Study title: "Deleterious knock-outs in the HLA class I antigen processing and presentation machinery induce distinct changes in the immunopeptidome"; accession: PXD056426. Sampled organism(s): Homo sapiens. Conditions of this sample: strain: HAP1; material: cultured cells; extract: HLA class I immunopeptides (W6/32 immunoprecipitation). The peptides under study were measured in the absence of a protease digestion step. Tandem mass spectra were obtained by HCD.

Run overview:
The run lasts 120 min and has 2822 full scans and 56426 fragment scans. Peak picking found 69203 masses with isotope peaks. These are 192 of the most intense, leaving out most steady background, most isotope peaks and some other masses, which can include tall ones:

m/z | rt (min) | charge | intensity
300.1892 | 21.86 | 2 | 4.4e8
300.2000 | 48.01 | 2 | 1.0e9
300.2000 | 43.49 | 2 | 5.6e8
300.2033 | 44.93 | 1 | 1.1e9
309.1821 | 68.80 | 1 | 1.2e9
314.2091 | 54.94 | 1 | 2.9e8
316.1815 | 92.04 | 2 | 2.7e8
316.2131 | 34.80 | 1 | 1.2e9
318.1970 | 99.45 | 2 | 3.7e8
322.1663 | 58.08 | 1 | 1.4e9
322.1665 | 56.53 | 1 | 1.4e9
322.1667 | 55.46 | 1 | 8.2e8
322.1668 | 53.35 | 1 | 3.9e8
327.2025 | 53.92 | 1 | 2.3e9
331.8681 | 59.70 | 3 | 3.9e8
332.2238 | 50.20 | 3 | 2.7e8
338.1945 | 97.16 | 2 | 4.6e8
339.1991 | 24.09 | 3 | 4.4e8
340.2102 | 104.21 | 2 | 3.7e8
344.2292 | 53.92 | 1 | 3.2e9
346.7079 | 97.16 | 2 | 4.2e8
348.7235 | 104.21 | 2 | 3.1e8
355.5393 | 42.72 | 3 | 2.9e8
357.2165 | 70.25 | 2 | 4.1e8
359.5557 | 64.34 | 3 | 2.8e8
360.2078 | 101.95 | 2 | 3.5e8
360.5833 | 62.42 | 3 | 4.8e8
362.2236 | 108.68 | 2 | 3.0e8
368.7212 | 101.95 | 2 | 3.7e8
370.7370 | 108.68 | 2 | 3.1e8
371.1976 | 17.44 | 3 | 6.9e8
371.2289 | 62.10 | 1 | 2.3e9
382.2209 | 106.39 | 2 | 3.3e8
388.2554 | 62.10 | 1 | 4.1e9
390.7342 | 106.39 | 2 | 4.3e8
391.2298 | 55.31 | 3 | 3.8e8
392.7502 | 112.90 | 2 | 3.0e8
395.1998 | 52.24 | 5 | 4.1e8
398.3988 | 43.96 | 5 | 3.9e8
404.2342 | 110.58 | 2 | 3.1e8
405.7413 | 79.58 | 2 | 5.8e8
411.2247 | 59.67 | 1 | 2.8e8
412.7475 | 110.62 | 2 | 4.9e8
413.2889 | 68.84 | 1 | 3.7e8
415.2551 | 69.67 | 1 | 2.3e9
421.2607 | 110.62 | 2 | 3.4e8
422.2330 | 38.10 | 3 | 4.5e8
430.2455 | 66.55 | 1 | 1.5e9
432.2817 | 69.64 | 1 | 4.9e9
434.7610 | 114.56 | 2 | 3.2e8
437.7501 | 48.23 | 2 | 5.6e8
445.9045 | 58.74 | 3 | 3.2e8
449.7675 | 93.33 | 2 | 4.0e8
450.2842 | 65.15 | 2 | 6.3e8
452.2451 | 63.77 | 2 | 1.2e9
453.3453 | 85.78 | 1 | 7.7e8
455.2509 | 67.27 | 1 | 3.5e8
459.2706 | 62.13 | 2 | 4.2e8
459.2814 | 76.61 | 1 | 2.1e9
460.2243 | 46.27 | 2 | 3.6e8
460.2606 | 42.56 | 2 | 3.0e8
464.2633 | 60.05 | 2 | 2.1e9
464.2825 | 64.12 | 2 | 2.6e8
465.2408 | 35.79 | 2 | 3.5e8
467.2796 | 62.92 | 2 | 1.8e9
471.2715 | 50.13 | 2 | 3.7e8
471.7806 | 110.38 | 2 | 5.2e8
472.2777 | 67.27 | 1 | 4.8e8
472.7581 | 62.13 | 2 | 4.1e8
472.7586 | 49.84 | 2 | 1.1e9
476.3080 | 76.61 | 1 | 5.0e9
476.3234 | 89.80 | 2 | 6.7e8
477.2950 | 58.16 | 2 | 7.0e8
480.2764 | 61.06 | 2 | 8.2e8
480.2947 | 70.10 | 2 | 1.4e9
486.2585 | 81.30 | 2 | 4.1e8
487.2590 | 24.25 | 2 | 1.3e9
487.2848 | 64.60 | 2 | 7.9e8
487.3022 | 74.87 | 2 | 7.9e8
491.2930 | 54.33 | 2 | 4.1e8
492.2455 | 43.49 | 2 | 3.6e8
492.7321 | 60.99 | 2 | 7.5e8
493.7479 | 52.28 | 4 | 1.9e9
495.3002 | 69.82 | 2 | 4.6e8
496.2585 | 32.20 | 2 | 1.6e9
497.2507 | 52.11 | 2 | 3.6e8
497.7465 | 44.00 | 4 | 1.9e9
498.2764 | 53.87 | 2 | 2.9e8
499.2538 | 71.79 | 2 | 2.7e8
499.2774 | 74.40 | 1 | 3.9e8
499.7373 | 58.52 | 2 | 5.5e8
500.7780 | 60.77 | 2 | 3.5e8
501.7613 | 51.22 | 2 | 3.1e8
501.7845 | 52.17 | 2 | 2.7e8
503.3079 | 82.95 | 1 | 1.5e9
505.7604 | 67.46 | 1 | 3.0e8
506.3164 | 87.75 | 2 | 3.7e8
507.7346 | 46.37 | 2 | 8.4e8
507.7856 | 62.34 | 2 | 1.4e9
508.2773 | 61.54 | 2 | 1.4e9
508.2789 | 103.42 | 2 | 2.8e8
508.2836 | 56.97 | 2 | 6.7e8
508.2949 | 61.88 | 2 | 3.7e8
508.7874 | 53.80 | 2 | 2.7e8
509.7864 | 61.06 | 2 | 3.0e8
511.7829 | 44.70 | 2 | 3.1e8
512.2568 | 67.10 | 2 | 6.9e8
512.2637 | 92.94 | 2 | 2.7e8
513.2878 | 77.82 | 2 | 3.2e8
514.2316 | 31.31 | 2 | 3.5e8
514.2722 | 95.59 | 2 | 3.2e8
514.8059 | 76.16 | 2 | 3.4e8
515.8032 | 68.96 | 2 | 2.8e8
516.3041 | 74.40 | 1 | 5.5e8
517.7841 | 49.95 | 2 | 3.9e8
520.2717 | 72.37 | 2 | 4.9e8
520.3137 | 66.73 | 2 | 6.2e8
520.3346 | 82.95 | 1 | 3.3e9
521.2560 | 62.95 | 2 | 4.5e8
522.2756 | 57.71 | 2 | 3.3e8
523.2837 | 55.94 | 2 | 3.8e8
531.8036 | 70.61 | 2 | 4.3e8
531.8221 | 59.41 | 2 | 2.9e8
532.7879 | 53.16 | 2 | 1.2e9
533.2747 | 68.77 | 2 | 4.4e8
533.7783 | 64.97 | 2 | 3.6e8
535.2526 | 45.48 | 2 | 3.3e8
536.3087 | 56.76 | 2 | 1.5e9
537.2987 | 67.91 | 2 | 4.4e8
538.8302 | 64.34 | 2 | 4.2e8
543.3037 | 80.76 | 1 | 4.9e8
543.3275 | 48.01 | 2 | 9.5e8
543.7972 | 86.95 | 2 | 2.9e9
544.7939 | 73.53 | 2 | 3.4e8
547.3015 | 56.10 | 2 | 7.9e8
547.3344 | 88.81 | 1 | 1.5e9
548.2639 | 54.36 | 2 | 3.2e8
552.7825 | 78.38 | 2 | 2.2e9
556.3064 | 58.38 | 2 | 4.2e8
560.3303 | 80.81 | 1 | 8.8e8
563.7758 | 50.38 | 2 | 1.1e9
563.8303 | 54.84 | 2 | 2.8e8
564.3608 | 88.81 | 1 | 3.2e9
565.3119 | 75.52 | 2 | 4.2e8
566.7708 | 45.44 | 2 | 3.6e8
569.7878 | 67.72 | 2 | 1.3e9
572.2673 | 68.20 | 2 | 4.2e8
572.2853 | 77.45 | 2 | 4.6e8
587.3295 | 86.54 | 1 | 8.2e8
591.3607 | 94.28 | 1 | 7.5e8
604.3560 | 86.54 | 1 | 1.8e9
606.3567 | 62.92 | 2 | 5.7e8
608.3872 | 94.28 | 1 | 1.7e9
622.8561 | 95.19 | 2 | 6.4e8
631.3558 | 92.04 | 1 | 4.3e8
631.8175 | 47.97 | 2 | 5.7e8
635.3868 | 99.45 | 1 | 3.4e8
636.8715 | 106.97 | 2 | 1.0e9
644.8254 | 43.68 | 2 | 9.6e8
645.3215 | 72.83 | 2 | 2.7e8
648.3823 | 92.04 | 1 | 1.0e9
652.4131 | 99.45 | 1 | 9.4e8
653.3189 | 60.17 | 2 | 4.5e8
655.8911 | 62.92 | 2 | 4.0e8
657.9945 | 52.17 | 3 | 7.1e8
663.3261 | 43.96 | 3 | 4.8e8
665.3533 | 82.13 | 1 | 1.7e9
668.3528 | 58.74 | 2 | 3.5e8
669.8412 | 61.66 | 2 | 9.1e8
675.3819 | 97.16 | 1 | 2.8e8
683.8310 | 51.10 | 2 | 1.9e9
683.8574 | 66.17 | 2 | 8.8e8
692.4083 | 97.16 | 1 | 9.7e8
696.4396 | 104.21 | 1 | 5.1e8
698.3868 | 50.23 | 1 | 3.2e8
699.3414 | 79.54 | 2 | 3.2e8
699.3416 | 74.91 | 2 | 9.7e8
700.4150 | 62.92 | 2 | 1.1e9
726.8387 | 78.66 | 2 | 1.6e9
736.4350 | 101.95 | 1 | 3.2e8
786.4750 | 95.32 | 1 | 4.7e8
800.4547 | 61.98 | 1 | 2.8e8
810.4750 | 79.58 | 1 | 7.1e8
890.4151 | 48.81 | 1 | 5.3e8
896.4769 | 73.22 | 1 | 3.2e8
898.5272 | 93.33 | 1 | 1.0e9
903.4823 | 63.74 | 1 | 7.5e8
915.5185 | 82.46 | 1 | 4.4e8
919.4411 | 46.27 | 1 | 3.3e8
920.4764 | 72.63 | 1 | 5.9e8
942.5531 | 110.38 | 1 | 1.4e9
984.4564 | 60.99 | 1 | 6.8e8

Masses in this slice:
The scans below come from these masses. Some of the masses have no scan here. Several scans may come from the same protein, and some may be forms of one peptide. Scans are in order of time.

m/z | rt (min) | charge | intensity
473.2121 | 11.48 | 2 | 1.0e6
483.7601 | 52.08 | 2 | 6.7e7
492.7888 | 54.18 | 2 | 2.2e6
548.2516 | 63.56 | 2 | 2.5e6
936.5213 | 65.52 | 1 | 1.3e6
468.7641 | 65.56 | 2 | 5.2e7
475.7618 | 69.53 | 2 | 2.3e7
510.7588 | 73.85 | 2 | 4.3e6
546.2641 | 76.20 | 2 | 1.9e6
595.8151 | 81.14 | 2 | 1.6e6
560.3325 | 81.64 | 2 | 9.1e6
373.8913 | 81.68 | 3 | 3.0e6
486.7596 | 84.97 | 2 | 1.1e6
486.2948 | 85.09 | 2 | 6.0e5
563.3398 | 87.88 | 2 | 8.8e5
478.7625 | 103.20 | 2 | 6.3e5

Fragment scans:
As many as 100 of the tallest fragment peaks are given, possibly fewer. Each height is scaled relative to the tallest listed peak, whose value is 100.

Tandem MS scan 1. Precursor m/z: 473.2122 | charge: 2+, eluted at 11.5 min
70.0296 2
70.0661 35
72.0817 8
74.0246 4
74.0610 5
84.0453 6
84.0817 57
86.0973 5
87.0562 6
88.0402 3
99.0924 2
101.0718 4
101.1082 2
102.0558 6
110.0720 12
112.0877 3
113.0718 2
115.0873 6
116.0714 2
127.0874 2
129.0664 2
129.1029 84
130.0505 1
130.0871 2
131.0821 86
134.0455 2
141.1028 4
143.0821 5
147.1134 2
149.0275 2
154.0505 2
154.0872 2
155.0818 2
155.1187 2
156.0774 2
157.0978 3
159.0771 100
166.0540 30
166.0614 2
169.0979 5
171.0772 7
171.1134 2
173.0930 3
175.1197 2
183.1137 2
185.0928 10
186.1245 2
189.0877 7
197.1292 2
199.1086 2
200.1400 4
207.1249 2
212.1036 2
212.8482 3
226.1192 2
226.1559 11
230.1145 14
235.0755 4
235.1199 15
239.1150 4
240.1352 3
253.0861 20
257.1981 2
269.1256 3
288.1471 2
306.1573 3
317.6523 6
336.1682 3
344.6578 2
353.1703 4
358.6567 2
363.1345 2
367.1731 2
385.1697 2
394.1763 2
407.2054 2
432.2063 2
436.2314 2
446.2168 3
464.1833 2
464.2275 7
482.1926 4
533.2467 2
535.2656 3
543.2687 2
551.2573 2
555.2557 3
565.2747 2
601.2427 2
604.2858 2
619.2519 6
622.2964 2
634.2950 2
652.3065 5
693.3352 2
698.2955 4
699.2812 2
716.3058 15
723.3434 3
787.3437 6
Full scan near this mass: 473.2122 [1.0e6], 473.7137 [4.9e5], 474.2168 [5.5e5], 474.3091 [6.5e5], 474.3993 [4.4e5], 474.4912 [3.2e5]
Matched peaks:
70.0661	immonium P
74.0610	immonium T
84.0453	immonium Q-NH3
101.0718	immonium Q
102.0558	y1-CH4SO
110.0720	immonium H
115.0873	internal AA-CO
131.0821	a2
141.1028	internal AP-CO
143.0821	internal AA
159.0771	b2
166.0540	y1
169.0979	internal AP
189.0877	y2-CH4SO
207.1249	internal PH-CO
212.1036	b3-H2O
230.1145	b3
235.0755	y2-H2O
235.1199	internal PH
239.1150	internal HT
240.1352	internal AAP
253.0861	y2
306.1573	internal APH
336.1682	internal PHT
358.6567	y6^2+
363.1345	y3-H2O
367.1731	internal HTQ
385.1697	y7-H2O^2+
394.1763	y7^2+
407.2054	internal APHT
436.2314	a5
446.2168	b5-H2O
464.1833	y4-H2O
464.2275	b5
482.1926	y4
551.2573	internal PHTQS
555.2557	y5-CH4SO
565.2747	b6
601.2427	y5-H2O
619.2519	y5
652.3065	y6-CH4SO
693.3352	b7
698.2955	y6-H2O
699.2812	y6-NH3
716.3058	y6
723.3434	y7-CH4SO
787.3437	y7
First choice: SAAPHTQSM[Oxidation]
Certainty: 99%

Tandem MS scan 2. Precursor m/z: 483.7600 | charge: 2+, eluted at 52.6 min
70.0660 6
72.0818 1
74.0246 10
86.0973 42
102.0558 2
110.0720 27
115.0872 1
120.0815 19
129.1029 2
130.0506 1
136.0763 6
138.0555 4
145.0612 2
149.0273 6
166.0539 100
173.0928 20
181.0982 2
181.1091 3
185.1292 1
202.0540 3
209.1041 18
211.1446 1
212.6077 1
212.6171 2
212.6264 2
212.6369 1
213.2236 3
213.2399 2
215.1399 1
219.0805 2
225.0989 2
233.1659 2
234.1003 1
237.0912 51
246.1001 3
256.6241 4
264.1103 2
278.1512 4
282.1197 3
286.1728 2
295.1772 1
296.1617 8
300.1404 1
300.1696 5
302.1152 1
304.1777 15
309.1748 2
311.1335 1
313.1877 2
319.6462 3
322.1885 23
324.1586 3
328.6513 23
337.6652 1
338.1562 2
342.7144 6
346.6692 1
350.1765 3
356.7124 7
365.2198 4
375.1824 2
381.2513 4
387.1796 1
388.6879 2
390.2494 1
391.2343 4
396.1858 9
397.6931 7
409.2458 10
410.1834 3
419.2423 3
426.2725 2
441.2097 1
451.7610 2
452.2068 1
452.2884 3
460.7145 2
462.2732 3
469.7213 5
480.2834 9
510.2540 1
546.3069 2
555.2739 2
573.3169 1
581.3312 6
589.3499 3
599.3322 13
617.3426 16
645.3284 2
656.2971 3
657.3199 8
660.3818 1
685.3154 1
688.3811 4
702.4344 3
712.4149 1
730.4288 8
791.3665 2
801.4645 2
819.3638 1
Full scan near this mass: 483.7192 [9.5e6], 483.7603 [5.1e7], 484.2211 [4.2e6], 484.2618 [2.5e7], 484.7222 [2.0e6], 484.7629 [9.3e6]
Matched peaks:
70.0660	immonium P
86.0973	immonium L/I
102.0558	y1-CH4SO
110.0720	immonium H
166.0539	y1
173.0928	y2-CH4SO
181.1091	a2
185.1292	internal AI
209.1041	b2
211.1446	internal IP
215.1399	internal TL
219.0805	y2-H2O
237.0912	y2
278.1512	internal PPT-H2O
296.1617	internal PPT
300.1696	b6-H2O^2+
304.1777	b3-H2O
309.1748	b6^2+
322.1885	b3
350.1765	y3
356.7124	b7-H2O^2+
409.2458	internal IPPT
419.2423	b4
451.7610	precursor-CH4SO^2+
480.2834	internal PPTLA
581.3312	y6-CH4SO
589.3499	a6
599.3322	b6-H2O
617.3426	b6
645.3284	y6
702.4344	a7
712.4149	b7-H2O
730.4288	b7
801.4645	b8
First choice: HAIPPTLAM[Oxidation]
Certainty: 95%

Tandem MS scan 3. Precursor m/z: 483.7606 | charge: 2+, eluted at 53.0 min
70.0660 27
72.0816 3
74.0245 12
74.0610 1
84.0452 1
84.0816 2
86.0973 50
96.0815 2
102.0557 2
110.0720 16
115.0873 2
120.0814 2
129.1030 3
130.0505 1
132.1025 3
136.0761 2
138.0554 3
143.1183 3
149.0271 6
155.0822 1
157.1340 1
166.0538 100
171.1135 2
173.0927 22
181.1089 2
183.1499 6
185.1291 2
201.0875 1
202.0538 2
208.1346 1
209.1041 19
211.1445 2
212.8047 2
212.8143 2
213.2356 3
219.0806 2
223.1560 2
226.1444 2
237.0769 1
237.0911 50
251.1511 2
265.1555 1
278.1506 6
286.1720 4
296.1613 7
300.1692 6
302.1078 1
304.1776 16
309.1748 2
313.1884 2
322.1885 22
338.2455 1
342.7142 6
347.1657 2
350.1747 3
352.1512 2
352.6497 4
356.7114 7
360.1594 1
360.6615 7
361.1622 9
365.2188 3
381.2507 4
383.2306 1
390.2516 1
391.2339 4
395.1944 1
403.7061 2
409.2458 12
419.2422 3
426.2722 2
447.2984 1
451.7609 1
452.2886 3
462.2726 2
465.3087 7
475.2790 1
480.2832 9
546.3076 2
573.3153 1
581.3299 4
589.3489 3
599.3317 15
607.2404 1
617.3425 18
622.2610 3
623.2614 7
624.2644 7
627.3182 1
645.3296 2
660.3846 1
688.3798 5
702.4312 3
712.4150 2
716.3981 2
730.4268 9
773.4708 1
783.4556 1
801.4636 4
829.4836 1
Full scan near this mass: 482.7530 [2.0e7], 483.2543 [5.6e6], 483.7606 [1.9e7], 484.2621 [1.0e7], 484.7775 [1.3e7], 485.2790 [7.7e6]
Same precursor as scan 2 and at about the same time. The peaks in common include scan 2's b6, b6^2+, b7, b8, y1, y2, y3 and y6.
Matched peaks:
70.0660	immonium P
74.0610	immonium T
86.0973	immonium L/I
102.0557	y1-CH4SO
110.0720	immonium H
157.1340	internal AI-CO
166.0538	y1
173.0927	y2-CH4SO
181.1089	a2
183.1499	internal IP-CO
185.1291	internal AI
209.1041	b2
211.1445	internal IP
219.0806	y2-H2O
237.0911	y2
278.1506	internal PPT-H2O
296.1613	internal PPT
300.1692	b6-H2O^2+
304.1776	b3-H2O
309.1748	b6^2+
322.1885	b3
350.1747	y3
356.7114	b7-H2O^2+
383.2306	internal PTLA
409.2458	internal IPPT
419.2422	b4
451.7609	precursor-CH4SO^2+
480.2832	internal PPTLA
581.3299	y6-CH4SO
589.3489	a6
599.3317	b6-H2O
617.3425	b6
627.3182	y6-H2O
645.3296	y6
702.4312	a7
712.4150	b7-H2O
730.4268	b7
773.4708	a8
783.4556	b8-H2O
801.4636	b8
First choice: HAIPPTLAM[Oxidation]
Certainty: 95%

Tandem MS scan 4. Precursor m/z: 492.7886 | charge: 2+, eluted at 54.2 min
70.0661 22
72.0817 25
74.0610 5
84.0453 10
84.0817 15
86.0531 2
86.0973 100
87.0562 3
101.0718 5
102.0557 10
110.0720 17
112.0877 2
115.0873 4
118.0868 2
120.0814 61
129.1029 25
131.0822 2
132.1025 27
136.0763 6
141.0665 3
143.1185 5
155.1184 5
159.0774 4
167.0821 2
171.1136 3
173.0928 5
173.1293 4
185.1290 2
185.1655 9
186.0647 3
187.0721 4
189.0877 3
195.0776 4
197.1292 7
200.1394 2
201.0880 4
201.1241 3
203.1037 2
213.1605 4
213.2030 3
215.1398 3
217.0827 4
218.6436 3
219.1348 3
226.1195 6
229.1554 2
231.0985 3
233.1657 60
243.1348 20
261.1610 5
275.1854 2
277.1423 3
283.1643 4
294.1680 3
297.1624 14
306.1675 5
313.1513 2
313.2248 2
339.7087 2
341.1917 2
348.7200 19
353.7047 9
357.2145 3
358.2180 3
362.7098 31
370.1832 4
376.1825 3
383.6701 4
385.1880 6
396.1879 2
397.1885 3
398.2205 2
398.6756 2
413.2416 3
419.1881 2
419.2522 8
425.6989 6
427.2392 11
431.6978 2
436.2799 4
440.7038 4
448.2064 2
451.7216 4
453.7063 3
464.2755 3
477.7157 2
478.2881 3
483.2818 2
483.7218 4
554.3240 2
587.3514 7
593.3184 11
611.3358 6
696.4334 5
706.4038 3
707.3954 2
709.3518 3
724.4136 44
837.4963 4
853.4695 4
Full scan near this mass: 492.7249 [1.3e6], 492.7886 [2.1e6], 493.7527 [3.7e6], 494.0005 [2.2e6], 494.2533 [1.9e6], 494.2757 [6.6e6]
Matched peaks:
84.0453	immonium E-H2O
86.0973	immonium L/I
102.0557	immonium E
110.0720	immonium H
112.0877	immonium R-NH3
120.0814	immonium F
132.1025	y1
143.1185	internal GI-CO
171.1136	internal GI
233.1657	a2
243.1348	y2-H2O
261.1610	b2
294.1680	internal HR
398.2205	b3
413.2416	y4-H2O
419.2522	y7^2+
427.2392	b7^2+
464.2755	internal IHRG
554.3240	b4
587.3514	y5
707.3954	b6-NH3
837.4963	y7
853.4695	b7
First choice: FIHRGIEL
Certainty: 99%

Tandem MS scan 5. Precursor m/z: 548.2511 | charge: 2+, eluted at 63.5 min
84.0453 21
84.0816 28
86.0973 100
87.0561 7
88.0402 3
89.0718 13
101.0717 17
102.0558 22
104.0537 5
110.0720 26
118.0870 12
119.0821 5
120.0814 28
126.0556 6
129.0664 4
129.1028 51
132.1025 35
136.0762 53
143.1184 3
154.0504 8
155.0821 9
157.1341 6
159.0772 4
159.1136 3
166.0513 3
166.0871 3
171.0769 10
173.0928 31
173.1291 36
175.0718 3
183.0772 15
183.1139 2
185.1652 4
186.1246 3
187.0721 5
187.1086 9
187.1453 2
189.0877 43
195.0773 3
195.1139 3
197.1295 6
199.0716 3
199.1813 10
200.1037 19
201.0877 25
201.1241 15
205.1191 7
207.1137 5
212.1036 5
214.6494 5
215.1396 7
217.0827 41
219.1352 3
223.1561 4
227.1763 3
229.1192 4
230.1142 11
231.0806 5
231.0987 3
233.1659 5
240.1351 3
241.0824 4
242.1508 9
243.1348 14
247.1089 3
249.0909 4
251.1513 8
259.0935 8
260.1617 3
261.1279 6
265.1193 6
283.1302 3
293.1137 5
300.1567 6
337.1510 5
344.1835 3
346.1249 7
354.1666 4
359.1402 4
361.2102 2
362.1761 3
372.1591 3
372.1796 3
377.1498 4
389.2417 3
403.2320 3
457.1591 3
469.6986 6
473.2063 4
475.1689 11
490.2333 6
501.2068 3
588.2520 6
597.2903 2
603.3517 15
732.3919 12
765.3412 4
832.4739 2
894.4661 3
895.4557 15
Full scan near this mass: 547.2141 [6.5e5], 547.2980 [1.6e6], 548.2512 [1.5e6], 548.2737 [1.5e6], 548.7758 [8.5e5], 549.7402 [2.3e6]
Matched peaks:
84.0453	immonium E-H2O
86.0973	immonium L/I
101.0717	immonium Q
102.0558	immonium E
104.0537	immonium M
132.1025	y1
189.0877	a2
199.0716	b2-H2O
217.0827	b2
242.1508	y2-H2O
243.1348	y2-NH3
260.1617	y2
344.1835	y3-NH3
346.1249	b3
354.1666	internal EEI-H2O
359.1402	internal M[Oxidation]TQ-H2O
361.2102	y3
362.1761	internal IM[Oxidation]T
372.1796	internal EEI
377.1498	internal M[Oxidation]TQ
457.1591	b4-H2O
475.1689	b4
490.2333	y4-H2O
588.2520	b5
First choice: SEEEIM[Oxidation]TQL
Certainty: 99%

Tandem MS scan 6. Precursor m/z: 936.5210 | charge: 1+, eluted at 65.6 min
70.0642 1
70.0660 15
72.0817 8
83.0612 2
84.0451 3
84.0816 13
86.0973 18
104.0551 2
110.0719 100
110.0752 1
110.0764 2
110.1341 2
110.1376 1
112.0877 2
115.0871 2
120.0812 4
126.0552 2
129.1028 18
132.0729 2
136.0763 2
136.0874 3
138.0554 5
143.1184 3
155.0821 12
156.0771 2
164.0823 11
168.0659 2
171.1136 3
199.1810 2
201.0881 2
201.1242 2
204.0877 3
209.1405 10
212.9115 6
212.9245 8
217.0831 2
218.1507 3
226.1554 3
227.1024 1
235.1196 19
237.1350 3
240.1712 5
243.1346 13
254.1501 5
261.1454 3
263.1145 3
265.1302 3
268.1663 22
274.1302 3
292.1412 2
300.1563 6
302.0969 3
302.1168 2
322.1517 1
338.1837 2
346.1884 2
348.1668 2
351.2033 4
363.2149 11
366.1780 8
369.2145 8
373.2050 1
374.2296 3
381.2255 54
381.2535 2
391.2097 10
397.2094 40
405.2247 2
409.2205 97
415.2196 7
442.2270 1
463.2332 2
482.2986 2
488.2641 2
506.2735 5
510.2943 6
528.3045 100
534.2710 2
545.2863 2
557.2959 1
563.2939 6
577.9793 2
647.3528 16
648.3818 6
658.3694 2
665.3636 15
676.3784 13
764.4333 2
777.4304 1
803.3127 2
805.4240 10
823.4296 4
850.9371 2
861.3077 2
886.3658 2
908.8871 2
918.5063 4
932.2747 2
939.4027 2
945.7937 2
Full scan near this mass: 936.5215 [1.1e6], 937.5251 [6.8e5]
Matched peaks:
70.0642	immonium P
72.0817	immonium V
84.0451	immonium E-H2O
86.0973	immonium L/I
110.0719	immonium H
143.1184	internal GL-CO
155.0821	internal PG
171.1136	internal GL
201.1242	internal TV
209.1405	internal VH-CO
235.1196	internal HP
237.1350	internal VH
243.1346	y2-H2O
261.1454	y2
268.1663	internal PGL
292.1412	internal HPG
300.1563	internal GLE
338.1837	internal TVH
374.2296	y3
381.2255	a4
391.2097	b4-H2O
397.2094	internal PGLE
405.2247	internal HPGL
409.2205	b4
488.2641	b5-H2O
506.2735	b5
510.2943	y5-H2O
528.3045	y5
545.2863	b6-H2O
563.2939	b6
647.3528	y6-H2O
648.3818	a7
658.3694	b7-H2O
665.3636	y6
676.3784	b7
764.4333	y7
777.4304	a8
805.4240	b8
918.5063	precursor-H2O
First choice: ATVHPGLEL
Certainty: 99%

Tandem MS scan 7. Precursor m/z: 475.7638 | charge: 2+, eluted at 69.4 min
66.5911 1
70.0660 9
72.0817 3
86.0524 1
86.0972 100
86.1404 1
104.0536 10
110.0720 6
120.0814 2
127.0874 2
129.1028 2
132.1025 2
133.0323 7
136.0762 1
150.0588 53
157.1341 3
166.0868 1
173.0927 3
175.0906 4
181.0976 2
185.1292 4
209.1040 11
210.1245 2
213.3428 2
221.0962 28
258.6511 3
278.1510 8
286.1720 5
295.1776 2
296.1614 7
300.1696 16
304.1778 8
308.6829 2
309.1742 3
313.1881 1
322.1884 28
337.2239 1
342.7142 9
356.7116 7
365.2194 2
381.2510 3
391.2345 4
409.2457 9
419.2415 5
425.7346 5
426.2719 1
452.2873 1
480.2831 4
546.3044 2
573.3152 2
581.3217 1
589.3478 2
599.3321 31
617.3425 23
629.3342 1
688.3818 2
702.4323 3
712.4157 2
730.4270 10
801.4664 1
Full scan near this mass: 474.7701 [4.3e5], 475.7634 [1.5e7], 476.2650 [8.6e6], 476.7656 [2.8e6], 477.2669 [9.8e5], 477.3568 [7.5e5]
Relative to scan 2, this peptide measures about 15.99 Da lighter. Shared peaks include scan 2's b2, b3, b4, b6, b6^2+, b7 and b8. Shifted by that mass: that scan's y1 to 150.0588, y2 to 221.0962, y6 to 629.3342.
Matched peaks:
70.0660	immonium P
86.0972	immonium L/I
104.0536	immonium M
110.0720	immonium H
150.0588	y1
157.1341	internal AI-CO
185.1292	internal AI
209.1040	b2
210.1245	b4^2+
221.0962	y2
258.6511	b5^2+
278.1510	internal PPT-H2O
296.1614	internal PPT
300.1696	b6-H2O^2+
304.1778	b3-H2O
309.1742	b6^2+
322.1884	b3
356.7116	b7-H2O^2+
409.2457	internal IPPT
419.2415	b4
480.2831	internal PPTLA
589.3478	a6
599.3321	b6-H2O
617.3425	b6
629.3342	y6
702.4323	a7
712.4157	b7-H2O
730.4270	b7
801.4664	b8
First choice: HAIPPTLAM
Certainty: 95%

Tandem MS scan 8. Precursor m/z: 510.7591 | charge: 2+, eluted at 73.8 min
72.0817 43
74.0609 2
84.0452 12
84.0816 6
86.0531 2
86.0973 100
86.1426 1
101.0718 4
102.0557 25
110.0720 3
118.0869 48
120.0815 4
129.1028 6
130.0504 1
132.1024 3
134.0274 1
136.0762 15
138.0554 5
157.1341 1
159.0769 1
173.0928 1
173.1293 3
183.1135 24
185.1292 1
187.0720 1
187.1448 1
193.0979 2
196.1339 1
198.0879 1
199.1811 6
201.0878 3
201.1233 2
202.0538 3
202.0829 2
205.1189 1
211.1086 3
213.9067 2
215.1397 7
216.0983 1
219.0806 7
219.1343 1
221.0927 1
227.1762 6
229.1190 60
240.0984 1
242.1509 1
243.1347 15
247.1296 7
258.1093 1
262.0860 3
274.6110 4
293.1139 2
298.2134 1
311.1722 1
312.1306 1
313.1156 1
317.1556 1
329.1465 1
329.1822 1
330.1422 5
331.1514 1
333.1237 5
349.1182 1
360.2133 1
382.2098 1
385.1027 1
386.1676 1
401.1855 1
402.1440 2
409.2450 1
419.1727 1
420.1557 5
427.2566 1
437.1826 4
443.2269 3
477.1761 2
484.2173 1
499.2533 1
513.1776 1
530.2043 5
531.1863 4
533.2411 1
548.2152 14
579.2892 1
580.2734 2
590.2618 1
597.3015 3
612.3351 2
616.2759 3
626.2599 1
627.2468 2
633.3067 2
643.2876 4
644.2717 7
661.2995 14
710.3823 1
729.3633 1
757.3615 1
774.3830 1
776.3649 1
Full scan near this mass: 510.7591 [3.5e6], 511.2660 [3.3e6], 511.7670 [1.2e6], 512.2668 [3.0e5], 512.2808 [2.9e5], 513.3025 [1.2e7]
Matched peaks:
72.0817	immonium V
84.0452	immonium E-H2O
86.0973	immonium L/I
101.0718	immonium Q
102.0557	immonium E
118.0869	y1
198.0879	internal SQ-H2O
199.1811	internal IL-CO
202.0829	internal NS
215.1397	internal LE-CO
216.0983	internal SQ
219.0806	b2
227.1762	internal IL
229.1190	y2-H2O
242.1509	internal QI
243.1347	internal LE
247.1296	y2
262.0860	internal M[Oxidation]N
311.1722	internal SQI-H2O
312.1306	internal NSQ-H2O
329.1822	internal SQI
330.1422	internal NSQ
333.1237	b3
349.1182	internal M[Oxidation]NS
360.2133	y3
402.1440	b4-H2O
420.1557	b4
443.2269	internal NSQI
477.1761	internal M[Oxidation]NSQ
484.2173	b5-CH4SO
530.2043	b5-H2O
531.1863	b5-NH3
548.2152	b5
597.3015	b6-CH4SO
633.3067	a6
643.2876	b6-H2O
644.2717	b6-NH3
661.2995	b6
710.3823	b7-CH4SO
757.3615	b7-NH3
774.3830	b7
First choice: AM[Oxidation]NSQILEV
Certainty: 99%

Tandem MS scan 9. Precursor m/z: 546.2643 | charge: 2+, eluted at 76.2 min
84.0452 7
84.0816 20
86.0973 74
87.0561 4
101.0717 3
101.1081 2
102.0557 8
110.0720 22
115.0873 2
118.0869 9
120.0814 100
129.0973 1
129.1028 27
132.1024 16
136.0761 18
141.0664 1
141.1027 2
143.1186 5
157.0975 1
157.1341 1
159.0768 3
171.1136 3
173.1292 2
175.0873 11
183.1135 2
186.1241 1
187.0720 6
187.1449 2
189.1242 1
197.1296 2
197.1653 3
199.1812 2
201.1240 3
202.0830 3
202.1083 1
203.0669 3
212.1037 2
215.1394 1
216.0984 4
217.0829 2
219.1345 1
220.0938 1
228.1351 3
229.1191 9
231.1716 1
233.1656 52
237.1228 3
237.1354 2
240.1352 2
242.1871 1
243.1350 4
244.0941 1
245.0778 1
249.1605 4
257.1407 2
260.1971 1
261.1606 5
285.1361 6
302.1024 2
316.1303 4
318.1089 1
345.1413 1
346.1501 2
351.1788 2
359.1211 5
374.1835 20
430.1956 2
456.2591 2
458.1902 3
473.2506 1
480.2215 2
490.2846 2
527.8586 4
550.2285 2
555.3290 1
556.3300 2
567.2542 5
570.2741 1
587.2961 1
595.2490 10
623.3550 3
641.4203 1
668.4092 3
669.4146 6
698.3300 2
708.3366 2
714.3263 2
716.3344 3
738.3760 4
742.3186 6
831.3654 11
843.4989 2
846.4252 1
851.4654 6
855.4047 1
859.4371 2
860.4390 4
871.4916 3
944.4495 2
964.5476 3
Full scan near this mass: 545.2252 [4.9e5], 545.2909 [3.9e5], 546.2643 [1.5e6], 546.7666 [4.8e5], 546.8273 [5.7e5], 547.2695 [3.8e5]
Matched peaks:
84.0452	immonium E-H2O
86.0973	immonium L/I
87.0561	immonium N
102.0557	immonium E
110.0720	immonium H
120.0814	immonium F
201.1240	internal LD-CO
216.0984	internal EN-CO
217.0829	internal DE-CO
229.1191	internal LD
233.1656	a2
237.1228	y2
237.1354	internal VH
244.0941	internal EN
245.0778	internal DE
257.1407	internal HF-CO
261.1606	b2
285.1361	internal HF
351.1788	internal NVH
359.1211	internal DEN
374.1835	y3
458.1902	internal DENV
473.2506	y4
480.2215	internal ENVH
570.2741	y5-NH3
587.2961	y5
698.3300	y6-H2O
716.3344	y6
831.3654	y7
855.4047	b7
944.4495	y8
First choice: FLDENVHFA
Certainty: 99%

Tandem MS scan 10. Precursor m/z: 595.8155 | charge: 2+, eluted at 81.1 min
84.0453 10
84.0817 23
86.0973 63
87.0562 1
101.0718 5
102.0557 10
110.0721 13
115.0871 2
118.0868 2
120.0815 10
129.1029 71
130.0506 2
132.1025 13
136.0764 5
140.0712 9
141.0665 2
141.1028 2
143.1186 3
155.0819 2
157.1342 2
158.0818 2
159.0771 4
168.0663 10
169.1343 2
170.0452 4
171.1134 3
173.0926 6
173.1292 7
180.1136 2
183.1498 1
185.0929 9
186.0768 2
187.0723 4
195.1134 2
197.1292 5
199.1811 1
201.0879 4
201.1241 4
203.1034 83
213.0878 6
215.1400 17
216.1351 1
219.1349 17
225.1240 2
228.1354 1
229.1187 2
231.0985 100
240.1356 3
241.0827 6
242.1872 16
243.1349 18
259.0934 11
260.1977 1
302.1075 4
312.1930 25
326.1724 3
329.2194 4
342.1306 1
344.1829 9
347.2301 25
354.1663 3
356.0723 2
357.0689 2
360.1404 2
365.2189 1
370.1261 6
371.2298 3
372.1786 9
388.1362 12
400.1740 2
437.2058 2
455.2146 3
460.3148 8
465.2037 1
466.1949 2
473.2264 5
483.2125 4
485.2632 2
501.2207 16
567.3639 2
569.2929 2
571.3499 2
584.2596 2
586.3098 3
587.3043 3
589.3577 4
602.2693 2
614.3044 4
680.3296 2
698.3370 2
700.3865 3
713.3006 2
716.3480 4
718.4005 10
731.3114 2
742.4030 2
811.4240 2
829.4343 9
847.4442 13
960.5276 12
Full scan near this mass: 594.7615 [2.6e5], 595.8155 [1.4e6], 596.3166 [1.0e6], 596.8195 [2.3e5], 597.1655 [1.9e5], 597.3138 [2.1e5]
Matched peaks:
84.0453	immonium E-H2O
84.0817	immonium K-NH3
86.0973	immonium L/I
102.0557	immonium E
132.1025	y1
201.1241	y2-H2O
203.1034	a2
213.0878	b2-H2O
215.1400	internal EI-CO
216.1351	internal KS
219.1349	y2
225.1240	internal EI-H2O
231.0985	b2
241.0827	internal EE-H2O
242.1872	internal LK
243.1349	internal EI
259.0934	internal EE
326.1724	b3-H2O
329.2194	y3-H2O
344.1829	b3
347.2301	y3
354.1663	internal EIE-H2O
370.1261	internal EEE-H2O
371.2298	internal ELK
372.1786	internal EIE
388.1362	internal EEE
455.2146	b4-H2O
460.3148	y4
473.2264	b4
501.2207	internal EIEE
571.3499	y5-H2O
584.2596	b5-H2O
587.3043	precursor-NH3^2+
589.3577	y5
602.2693	b5
700.3865	y6-H2O
713.3006	b6-H2O
718.4005	y6
731.3114	b6
829.4343	y7-H2O
847.4442	y7
960.5276	y8
First choice: TEIEEELKSL
Certainty: 99%

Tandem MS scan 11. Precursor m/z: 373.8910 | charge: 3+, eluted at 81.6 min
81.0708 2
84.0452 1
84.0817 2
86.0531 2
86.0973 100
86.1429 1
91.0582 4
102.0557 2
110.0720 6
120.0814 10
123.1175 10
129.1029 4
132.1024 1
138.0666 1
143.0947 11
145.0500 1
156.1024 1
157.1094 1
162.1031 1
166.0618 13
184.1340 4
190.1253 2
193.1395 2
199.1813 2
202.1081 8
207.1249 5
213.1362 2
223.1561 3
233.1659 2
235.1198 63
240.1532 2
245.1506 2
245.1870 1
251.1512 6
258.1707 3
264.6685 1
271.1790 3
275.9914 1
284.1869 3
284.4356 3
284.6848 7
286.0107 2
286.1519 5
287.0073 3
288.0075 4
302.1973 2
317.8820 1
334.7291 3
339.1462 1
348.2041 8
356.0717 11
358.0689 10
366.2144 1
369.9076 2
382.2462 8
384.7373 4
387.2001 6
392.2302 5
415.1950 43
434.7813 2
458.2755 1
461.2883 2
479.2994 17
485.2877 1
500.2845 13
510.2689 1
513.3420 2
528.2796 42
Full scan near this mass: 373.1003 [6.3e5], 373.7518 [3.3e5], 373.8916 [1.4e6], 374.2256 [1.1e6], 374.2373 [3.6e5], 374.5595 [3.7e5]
Matched peaks:
84.0452	immonium E-H2O
86.0973	immonium L/I
102.0557	immonium E
110.0720	immonium H
132.1024	y1
207.1249	internal PH-CO
223.1561	internal HL-CO
235.1198	internal PH
240.1532	y4^2+
245.1870	y2
251.1512	internal HL
286.1519	b2
348.2041	internal LPH
382.2462	y3
387.2001	a3
415.1950	b3
461.2883	y4-H2O
479.2994	y4
500.2845	a4
510.2689	b4-H2O
528.2796	b4
First choice: REELLPHLL
Certainty: 99%

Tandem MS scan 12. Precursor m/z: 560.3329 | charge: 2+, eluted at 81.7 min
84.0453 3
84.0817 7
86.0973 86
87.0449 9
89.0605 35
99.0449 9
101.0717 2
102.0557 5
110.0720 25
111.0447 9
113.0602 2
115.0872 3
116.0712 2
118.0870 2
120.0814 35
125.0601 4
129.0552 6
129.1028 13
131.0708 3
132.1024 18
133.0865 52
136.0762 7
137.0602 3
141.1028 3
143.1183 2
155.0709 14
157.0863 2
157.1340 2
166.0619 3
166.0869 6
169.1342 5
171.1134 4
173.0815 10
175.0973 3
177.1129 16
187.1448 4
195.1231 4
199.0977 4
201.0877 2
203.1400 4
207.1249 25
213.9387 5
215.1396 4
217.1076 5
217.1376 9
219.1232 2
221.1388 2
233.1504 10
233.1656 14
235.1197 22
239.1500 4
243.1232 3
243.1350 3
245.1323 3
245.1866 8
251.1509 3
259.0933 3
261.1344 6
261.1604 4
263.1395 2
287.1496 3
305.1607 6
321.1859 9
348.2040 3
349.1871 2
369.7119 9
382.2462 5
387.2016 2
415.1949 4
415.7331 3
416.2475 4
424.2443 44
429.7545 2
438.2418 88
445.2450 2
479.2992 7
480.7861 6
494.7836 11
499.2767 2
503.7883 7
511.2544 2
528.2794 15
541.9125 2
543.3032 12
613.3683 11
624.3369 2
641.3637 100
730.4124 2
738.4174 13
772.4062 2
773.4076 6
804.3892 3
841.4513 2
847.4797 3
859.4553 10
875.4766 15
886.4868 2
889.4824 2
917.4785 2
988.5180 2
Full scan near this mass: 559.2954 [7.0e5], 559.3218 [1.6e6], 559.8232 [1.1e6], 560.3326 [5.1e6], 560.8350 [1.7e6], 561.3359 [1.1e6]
Same neutral mass as scan 11, in a different charge state and at about the same time. Shared peaks include that scan's b3, b4, y1, y2, y3 and y4.
Matched peaks:
84.0453	immonium E-H2O
86.0973	immonium L/I
102.0557	immonium E
110.0720	immonium H
132.1024	y1
207.1249	internal PH-CO
215.1396	internal EL-CO
235.1197	internal PH
243.1350	internal EL
245.1866	y2
251.1509	internal HL
259.0933	internal EE
321.1859	b5^2+
348.2040	internal LPH
369.7119	b6^2+
382.2462	y3
387.2016	a3
415.1949	b3
438.2418	b7^2+
479.2992	y4
494.7836	b8^2+
511.2544	b4-NH3
528.2794	b4
613.3683	a5
624.3369	b5-NH3
641.3637	b5
738.4174	b6
847.4797	a7
875.4766	b7
First choice: REELLPHLL
Certainty: 99%

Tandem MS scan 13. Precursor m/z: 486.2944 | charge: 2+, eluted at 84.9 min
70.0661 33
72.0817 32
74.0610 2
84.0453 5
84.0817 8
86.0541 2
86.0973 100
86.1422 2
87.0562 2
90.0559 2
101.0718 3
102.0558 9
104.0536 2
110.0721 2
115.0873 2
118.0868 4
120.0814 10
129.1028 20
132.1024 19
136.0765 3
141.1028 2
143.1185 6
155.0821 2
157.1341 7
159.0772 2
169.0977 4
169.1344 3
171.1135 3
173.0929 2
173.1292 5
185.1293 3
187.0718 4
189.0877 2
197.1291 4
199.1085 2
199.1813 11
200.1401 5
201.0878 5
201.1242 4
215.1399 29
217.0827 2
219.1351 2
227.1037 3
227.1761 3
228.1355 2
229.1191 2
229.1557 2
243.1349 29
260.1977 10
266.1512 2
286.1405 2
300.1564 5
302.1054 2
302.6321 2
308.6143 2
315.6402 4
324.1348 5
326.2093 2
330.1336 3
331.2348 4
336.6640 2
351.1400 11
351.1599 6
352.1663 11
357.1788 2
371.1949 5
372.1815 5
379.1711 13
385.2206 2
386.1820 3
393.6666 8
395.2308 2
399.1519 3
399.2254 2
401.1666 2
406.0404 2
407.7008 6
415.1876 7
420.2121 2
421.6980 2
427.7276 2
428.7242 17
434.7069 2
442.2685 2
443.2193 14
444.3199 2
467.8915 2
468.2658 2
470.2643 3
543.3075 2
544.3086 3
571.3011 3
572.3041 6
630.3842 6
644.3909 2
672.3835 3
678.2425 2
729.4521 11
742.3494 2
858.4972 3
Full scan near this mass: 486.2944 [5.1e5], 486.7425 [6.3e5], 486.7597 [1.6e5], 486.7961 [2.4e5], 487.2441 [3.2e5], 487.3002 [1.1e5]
Matched peaks:
72.0817	immonium V
84.0453	immonium E-H2O
84.0817	immonium K-NH3
86.0973	immonium L/I
102.0558	immonium E
132.1024	y1
215.1399	a2
243.1349	b2
260.1977	y2
286.1405	internal EVG
300.1564	internal GEL
331.2348	y3
371.1949	internal GELA
399.2254	b4
442.2685	internal ELAK
444.3199	y4
630.3842	y6
729.4521	y7
858.4972	y8
First choice: LEVGELAKL
Certainty: 99%

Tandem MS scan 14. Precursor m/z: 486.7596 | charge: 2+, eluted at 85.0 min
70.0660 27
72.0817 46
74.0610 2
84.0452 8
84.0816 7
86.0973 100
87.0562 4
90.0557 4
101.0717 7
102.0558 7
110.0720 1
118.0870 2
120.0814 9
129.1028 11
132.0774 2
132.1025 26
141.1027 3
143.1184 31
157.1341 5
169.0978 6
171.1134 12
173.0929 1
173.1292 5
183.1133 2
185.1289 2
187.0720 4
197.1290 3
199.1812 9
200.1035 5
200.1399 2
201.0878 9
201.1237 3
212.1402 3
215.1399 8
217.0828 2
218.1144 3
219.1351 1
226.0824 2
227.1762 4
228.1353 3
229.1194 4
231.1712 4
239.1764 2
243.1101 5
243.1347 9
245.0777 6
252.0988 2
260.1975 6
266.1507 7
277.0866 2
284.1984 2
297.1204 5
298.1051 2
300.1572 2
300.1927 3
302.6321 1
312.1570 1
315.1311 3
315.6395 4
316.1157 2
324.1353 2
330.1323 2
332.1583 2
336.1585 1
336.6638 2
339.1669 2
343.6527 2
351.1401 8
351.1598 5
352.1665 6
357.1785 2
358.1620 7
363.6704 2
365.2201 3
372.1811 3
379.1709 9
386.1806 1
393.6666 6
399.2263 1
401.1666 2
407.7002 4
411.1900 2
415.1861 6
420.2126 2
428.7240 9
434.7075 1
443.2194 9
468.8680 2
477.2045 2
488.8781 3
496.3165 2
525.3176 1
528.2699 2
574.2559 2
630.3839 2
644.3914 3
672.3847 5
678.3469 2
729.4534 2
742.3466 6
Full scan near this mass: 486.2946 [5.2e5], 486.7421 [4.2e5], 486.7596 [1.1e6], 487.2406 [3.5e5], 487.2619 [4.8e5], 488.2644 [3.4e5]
Matched peaks:
70.0660	immonium P
72.0817	immonium V
84.0452	immonium E-H2O
86.0973	immonium L/I
102.0558	immonium E
132.1025	y1
173.1292	a2
183.1133	b2-H2O
201.1237	b2
231.1712	y2
266.1507	internal PPA
284.1984	y3-H2O
365.2201	internal PPAV
477.2045	b4
496.3165	y5
574.2559	b5
678.3469	b7-CH4SO
742.3466	b7
First choice: SLM[Oxidation]EPPAVL
Certainty: 95%
Probable co-eluting peptide: LEVGELAKL/2 at m/z 486.29, with b2 243.1347, y2 260.1975, b4 399.2263, b5 528.2699, y6 630.3839, y7 729.4534

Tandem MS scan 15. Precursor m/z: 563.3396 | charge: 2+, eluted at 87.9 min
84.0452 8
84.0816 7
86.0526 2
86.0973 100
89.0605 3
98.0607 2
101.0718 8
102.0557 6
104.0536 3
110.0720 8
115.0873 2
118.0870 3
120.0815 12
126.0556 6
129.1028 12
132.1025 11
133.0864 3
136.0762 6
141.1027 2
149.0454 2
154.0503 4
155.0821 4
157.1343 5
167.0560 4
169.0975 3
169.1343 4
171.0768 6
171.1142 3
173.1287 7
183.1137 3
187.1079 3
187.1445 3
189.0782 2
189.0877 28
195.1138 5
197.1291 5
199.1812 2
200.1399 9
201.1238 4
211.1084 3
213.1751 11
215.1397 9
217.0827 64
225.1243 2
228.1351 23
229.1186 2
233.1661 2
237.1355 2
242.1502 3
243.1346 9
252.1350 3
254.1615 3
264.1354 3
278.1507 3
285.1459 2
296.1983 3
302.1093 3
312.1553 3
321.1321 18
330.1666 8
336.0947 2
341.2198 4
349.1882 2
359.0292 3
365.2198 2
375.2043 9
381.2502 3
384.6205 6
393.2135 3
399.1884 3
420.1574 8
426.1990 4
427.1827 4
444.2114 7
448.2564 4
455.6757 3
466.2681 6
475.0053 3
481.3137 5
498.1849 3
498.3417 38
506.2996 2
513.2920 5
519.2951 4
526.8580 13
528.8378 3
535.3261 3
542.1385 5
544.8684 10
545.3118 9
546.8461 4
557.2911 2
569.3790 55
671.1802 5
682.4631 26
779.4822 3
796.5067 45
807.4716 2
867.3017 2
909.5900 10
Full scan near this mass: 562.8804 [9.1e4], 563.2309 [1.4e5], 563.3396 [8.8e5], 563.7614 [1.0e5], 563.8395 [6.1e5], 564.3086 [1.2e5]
Matched peaks:
84.0452	immonium E-H2O
86.0973	immonium L/I
102.0557	immonium E
132.1025	y1
141.1027	internal AP-CO
169.0975	internal AP
189.0877	a2
200.1399	internal IN-CO
215.1397	internal EI-CO
217.0827	b2
225.1243	internal EI-H2O
228.1351	internal IN
243.1346	internal EI
254.1615	internal PR
312.1553	b3-H2O
330.1666	b3
341.2198	internal INI
426.1990	b4-H2O
427.1827	b4-NH3
444.2114	b4
481.3137	y4-NH3
498.3417	y4
557.2911	b5
569.3790	y5
682.4631	y6
779.4822	y7-NH3
796.5067	y7
909.5900	y8
First choice: SEINIAPRIL
Certainty: 99%

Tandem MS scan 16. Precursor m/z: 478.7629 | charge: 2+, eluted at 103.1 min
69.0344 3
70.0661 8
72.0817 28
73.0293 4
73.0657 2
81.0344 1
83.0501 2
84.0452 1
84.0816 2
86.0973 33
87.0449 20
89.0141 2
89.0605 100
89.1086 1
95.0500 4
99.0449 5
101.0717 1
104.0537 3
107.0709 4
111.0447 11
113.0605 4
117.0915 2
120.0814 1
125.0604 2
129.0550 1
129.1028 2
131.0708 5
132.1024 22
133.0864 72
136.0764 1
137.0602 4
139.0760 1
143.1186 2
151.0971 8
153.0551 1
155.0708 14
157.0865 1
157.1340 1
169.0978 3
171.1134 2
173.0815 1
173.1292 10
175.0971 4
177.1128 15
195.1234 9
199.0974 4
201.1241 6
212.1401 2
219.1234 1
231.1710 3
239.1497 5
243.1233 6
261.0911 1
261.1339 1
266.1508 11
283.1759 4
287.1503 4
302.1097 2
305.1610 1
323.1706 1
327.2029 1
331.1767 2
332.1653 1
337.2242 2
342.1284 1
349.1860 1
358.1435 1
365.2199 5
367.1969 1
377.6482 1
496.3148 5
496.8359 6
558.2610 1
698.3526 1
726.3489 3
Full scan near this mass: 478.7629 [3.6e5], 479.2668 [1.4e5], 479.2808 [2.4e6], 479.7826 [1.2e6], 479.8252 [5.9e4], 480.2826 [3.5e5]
Relative to scan 14, this peptide measures about 15.99 Da lighter. Recurring here: that scan's b2, y1, y2 and y5. Moved by the same mass: scan 14's b5 to 558.2610, b7 to 726.3489.
Matched peaks:
70.0661	immonium P
72.0817	immonium V
84.0452	immonium E-H2O
86.0973	immonium L/I
104.0537	immonium M
132.1024	y1
173.1292	a2
201.1241	b2
231.1710	y2
266.1508	internal PPA
332.1653	b3
358.1435	internal MEP
365.2199	internal PPAV
496.3148	y5
558.2610	b5
698.3526	a7
726.3489	b7
First choice: SLMEPPAVL
Certainty: 99%

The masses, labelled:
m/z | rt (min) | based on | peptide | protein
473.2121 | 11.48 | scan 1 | SAAPHTQSM[Oxidation] | CNOT1
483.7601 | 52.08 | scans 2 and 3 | HAIPPTLAM[Oxidation] | CNOT1
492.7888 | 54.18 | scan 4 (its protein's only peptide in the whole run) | FIHRGIEL | SHMT1 (rests on one peptide)
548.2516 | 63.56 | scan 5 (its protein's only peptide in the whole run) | SEEEIM[Oxidation]TQL | DSCC1 (rests on one peptide)
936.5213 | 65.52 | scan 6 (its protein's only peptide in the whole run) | ATVHPGLEL | PRPSAP1 (rests on one peptide)
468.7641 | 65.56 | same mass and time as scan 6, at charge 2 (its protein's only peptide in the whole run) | ATVHPGLEL | PRPSAP1 (rests on one peptide)
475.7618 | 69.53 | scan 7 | HAIPPTLAM | CNOT1
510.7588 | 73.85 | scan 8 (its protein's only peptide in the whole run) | AM[Oxidation]NSQILEV | ZNF292 (rests on one peptide)
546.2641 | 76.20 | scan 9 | FLDENVHFA | DPP8
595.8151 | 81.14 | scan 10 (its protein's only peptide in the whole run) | TEIEEELKSL | BCL2L13 (rests on one peptide)
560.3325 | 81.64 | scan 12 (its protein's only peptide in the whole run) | REELLPHLL | TNPO2 (rests on one peptide)
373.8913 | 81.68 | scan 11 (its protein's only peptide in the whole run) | REELLPHLL | TNPO2 (rests on one peptide)
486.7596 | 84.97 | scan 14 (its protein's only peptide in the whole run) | SLM[Oxidation]EPPAVL | CCNA1 (rests on one peptide)
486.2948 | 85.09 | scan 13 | LEVGELAKL | NAA50
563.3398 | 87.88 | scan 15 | SEINIAPRIL | CNOT1
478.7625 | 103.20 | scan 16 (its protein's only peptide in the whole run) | SLMEPPAVL | CCNA1 (rests on one peptide)

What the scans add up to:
- Scans 1, 2, 3, 7 and 15: 3 peptides of CCR4-NOT transcription complex subunit 1 (CNOT1, A5YKK6). These scans cover residues 725-733, 1624-1632 and 2156-2165 of its 2376 residues.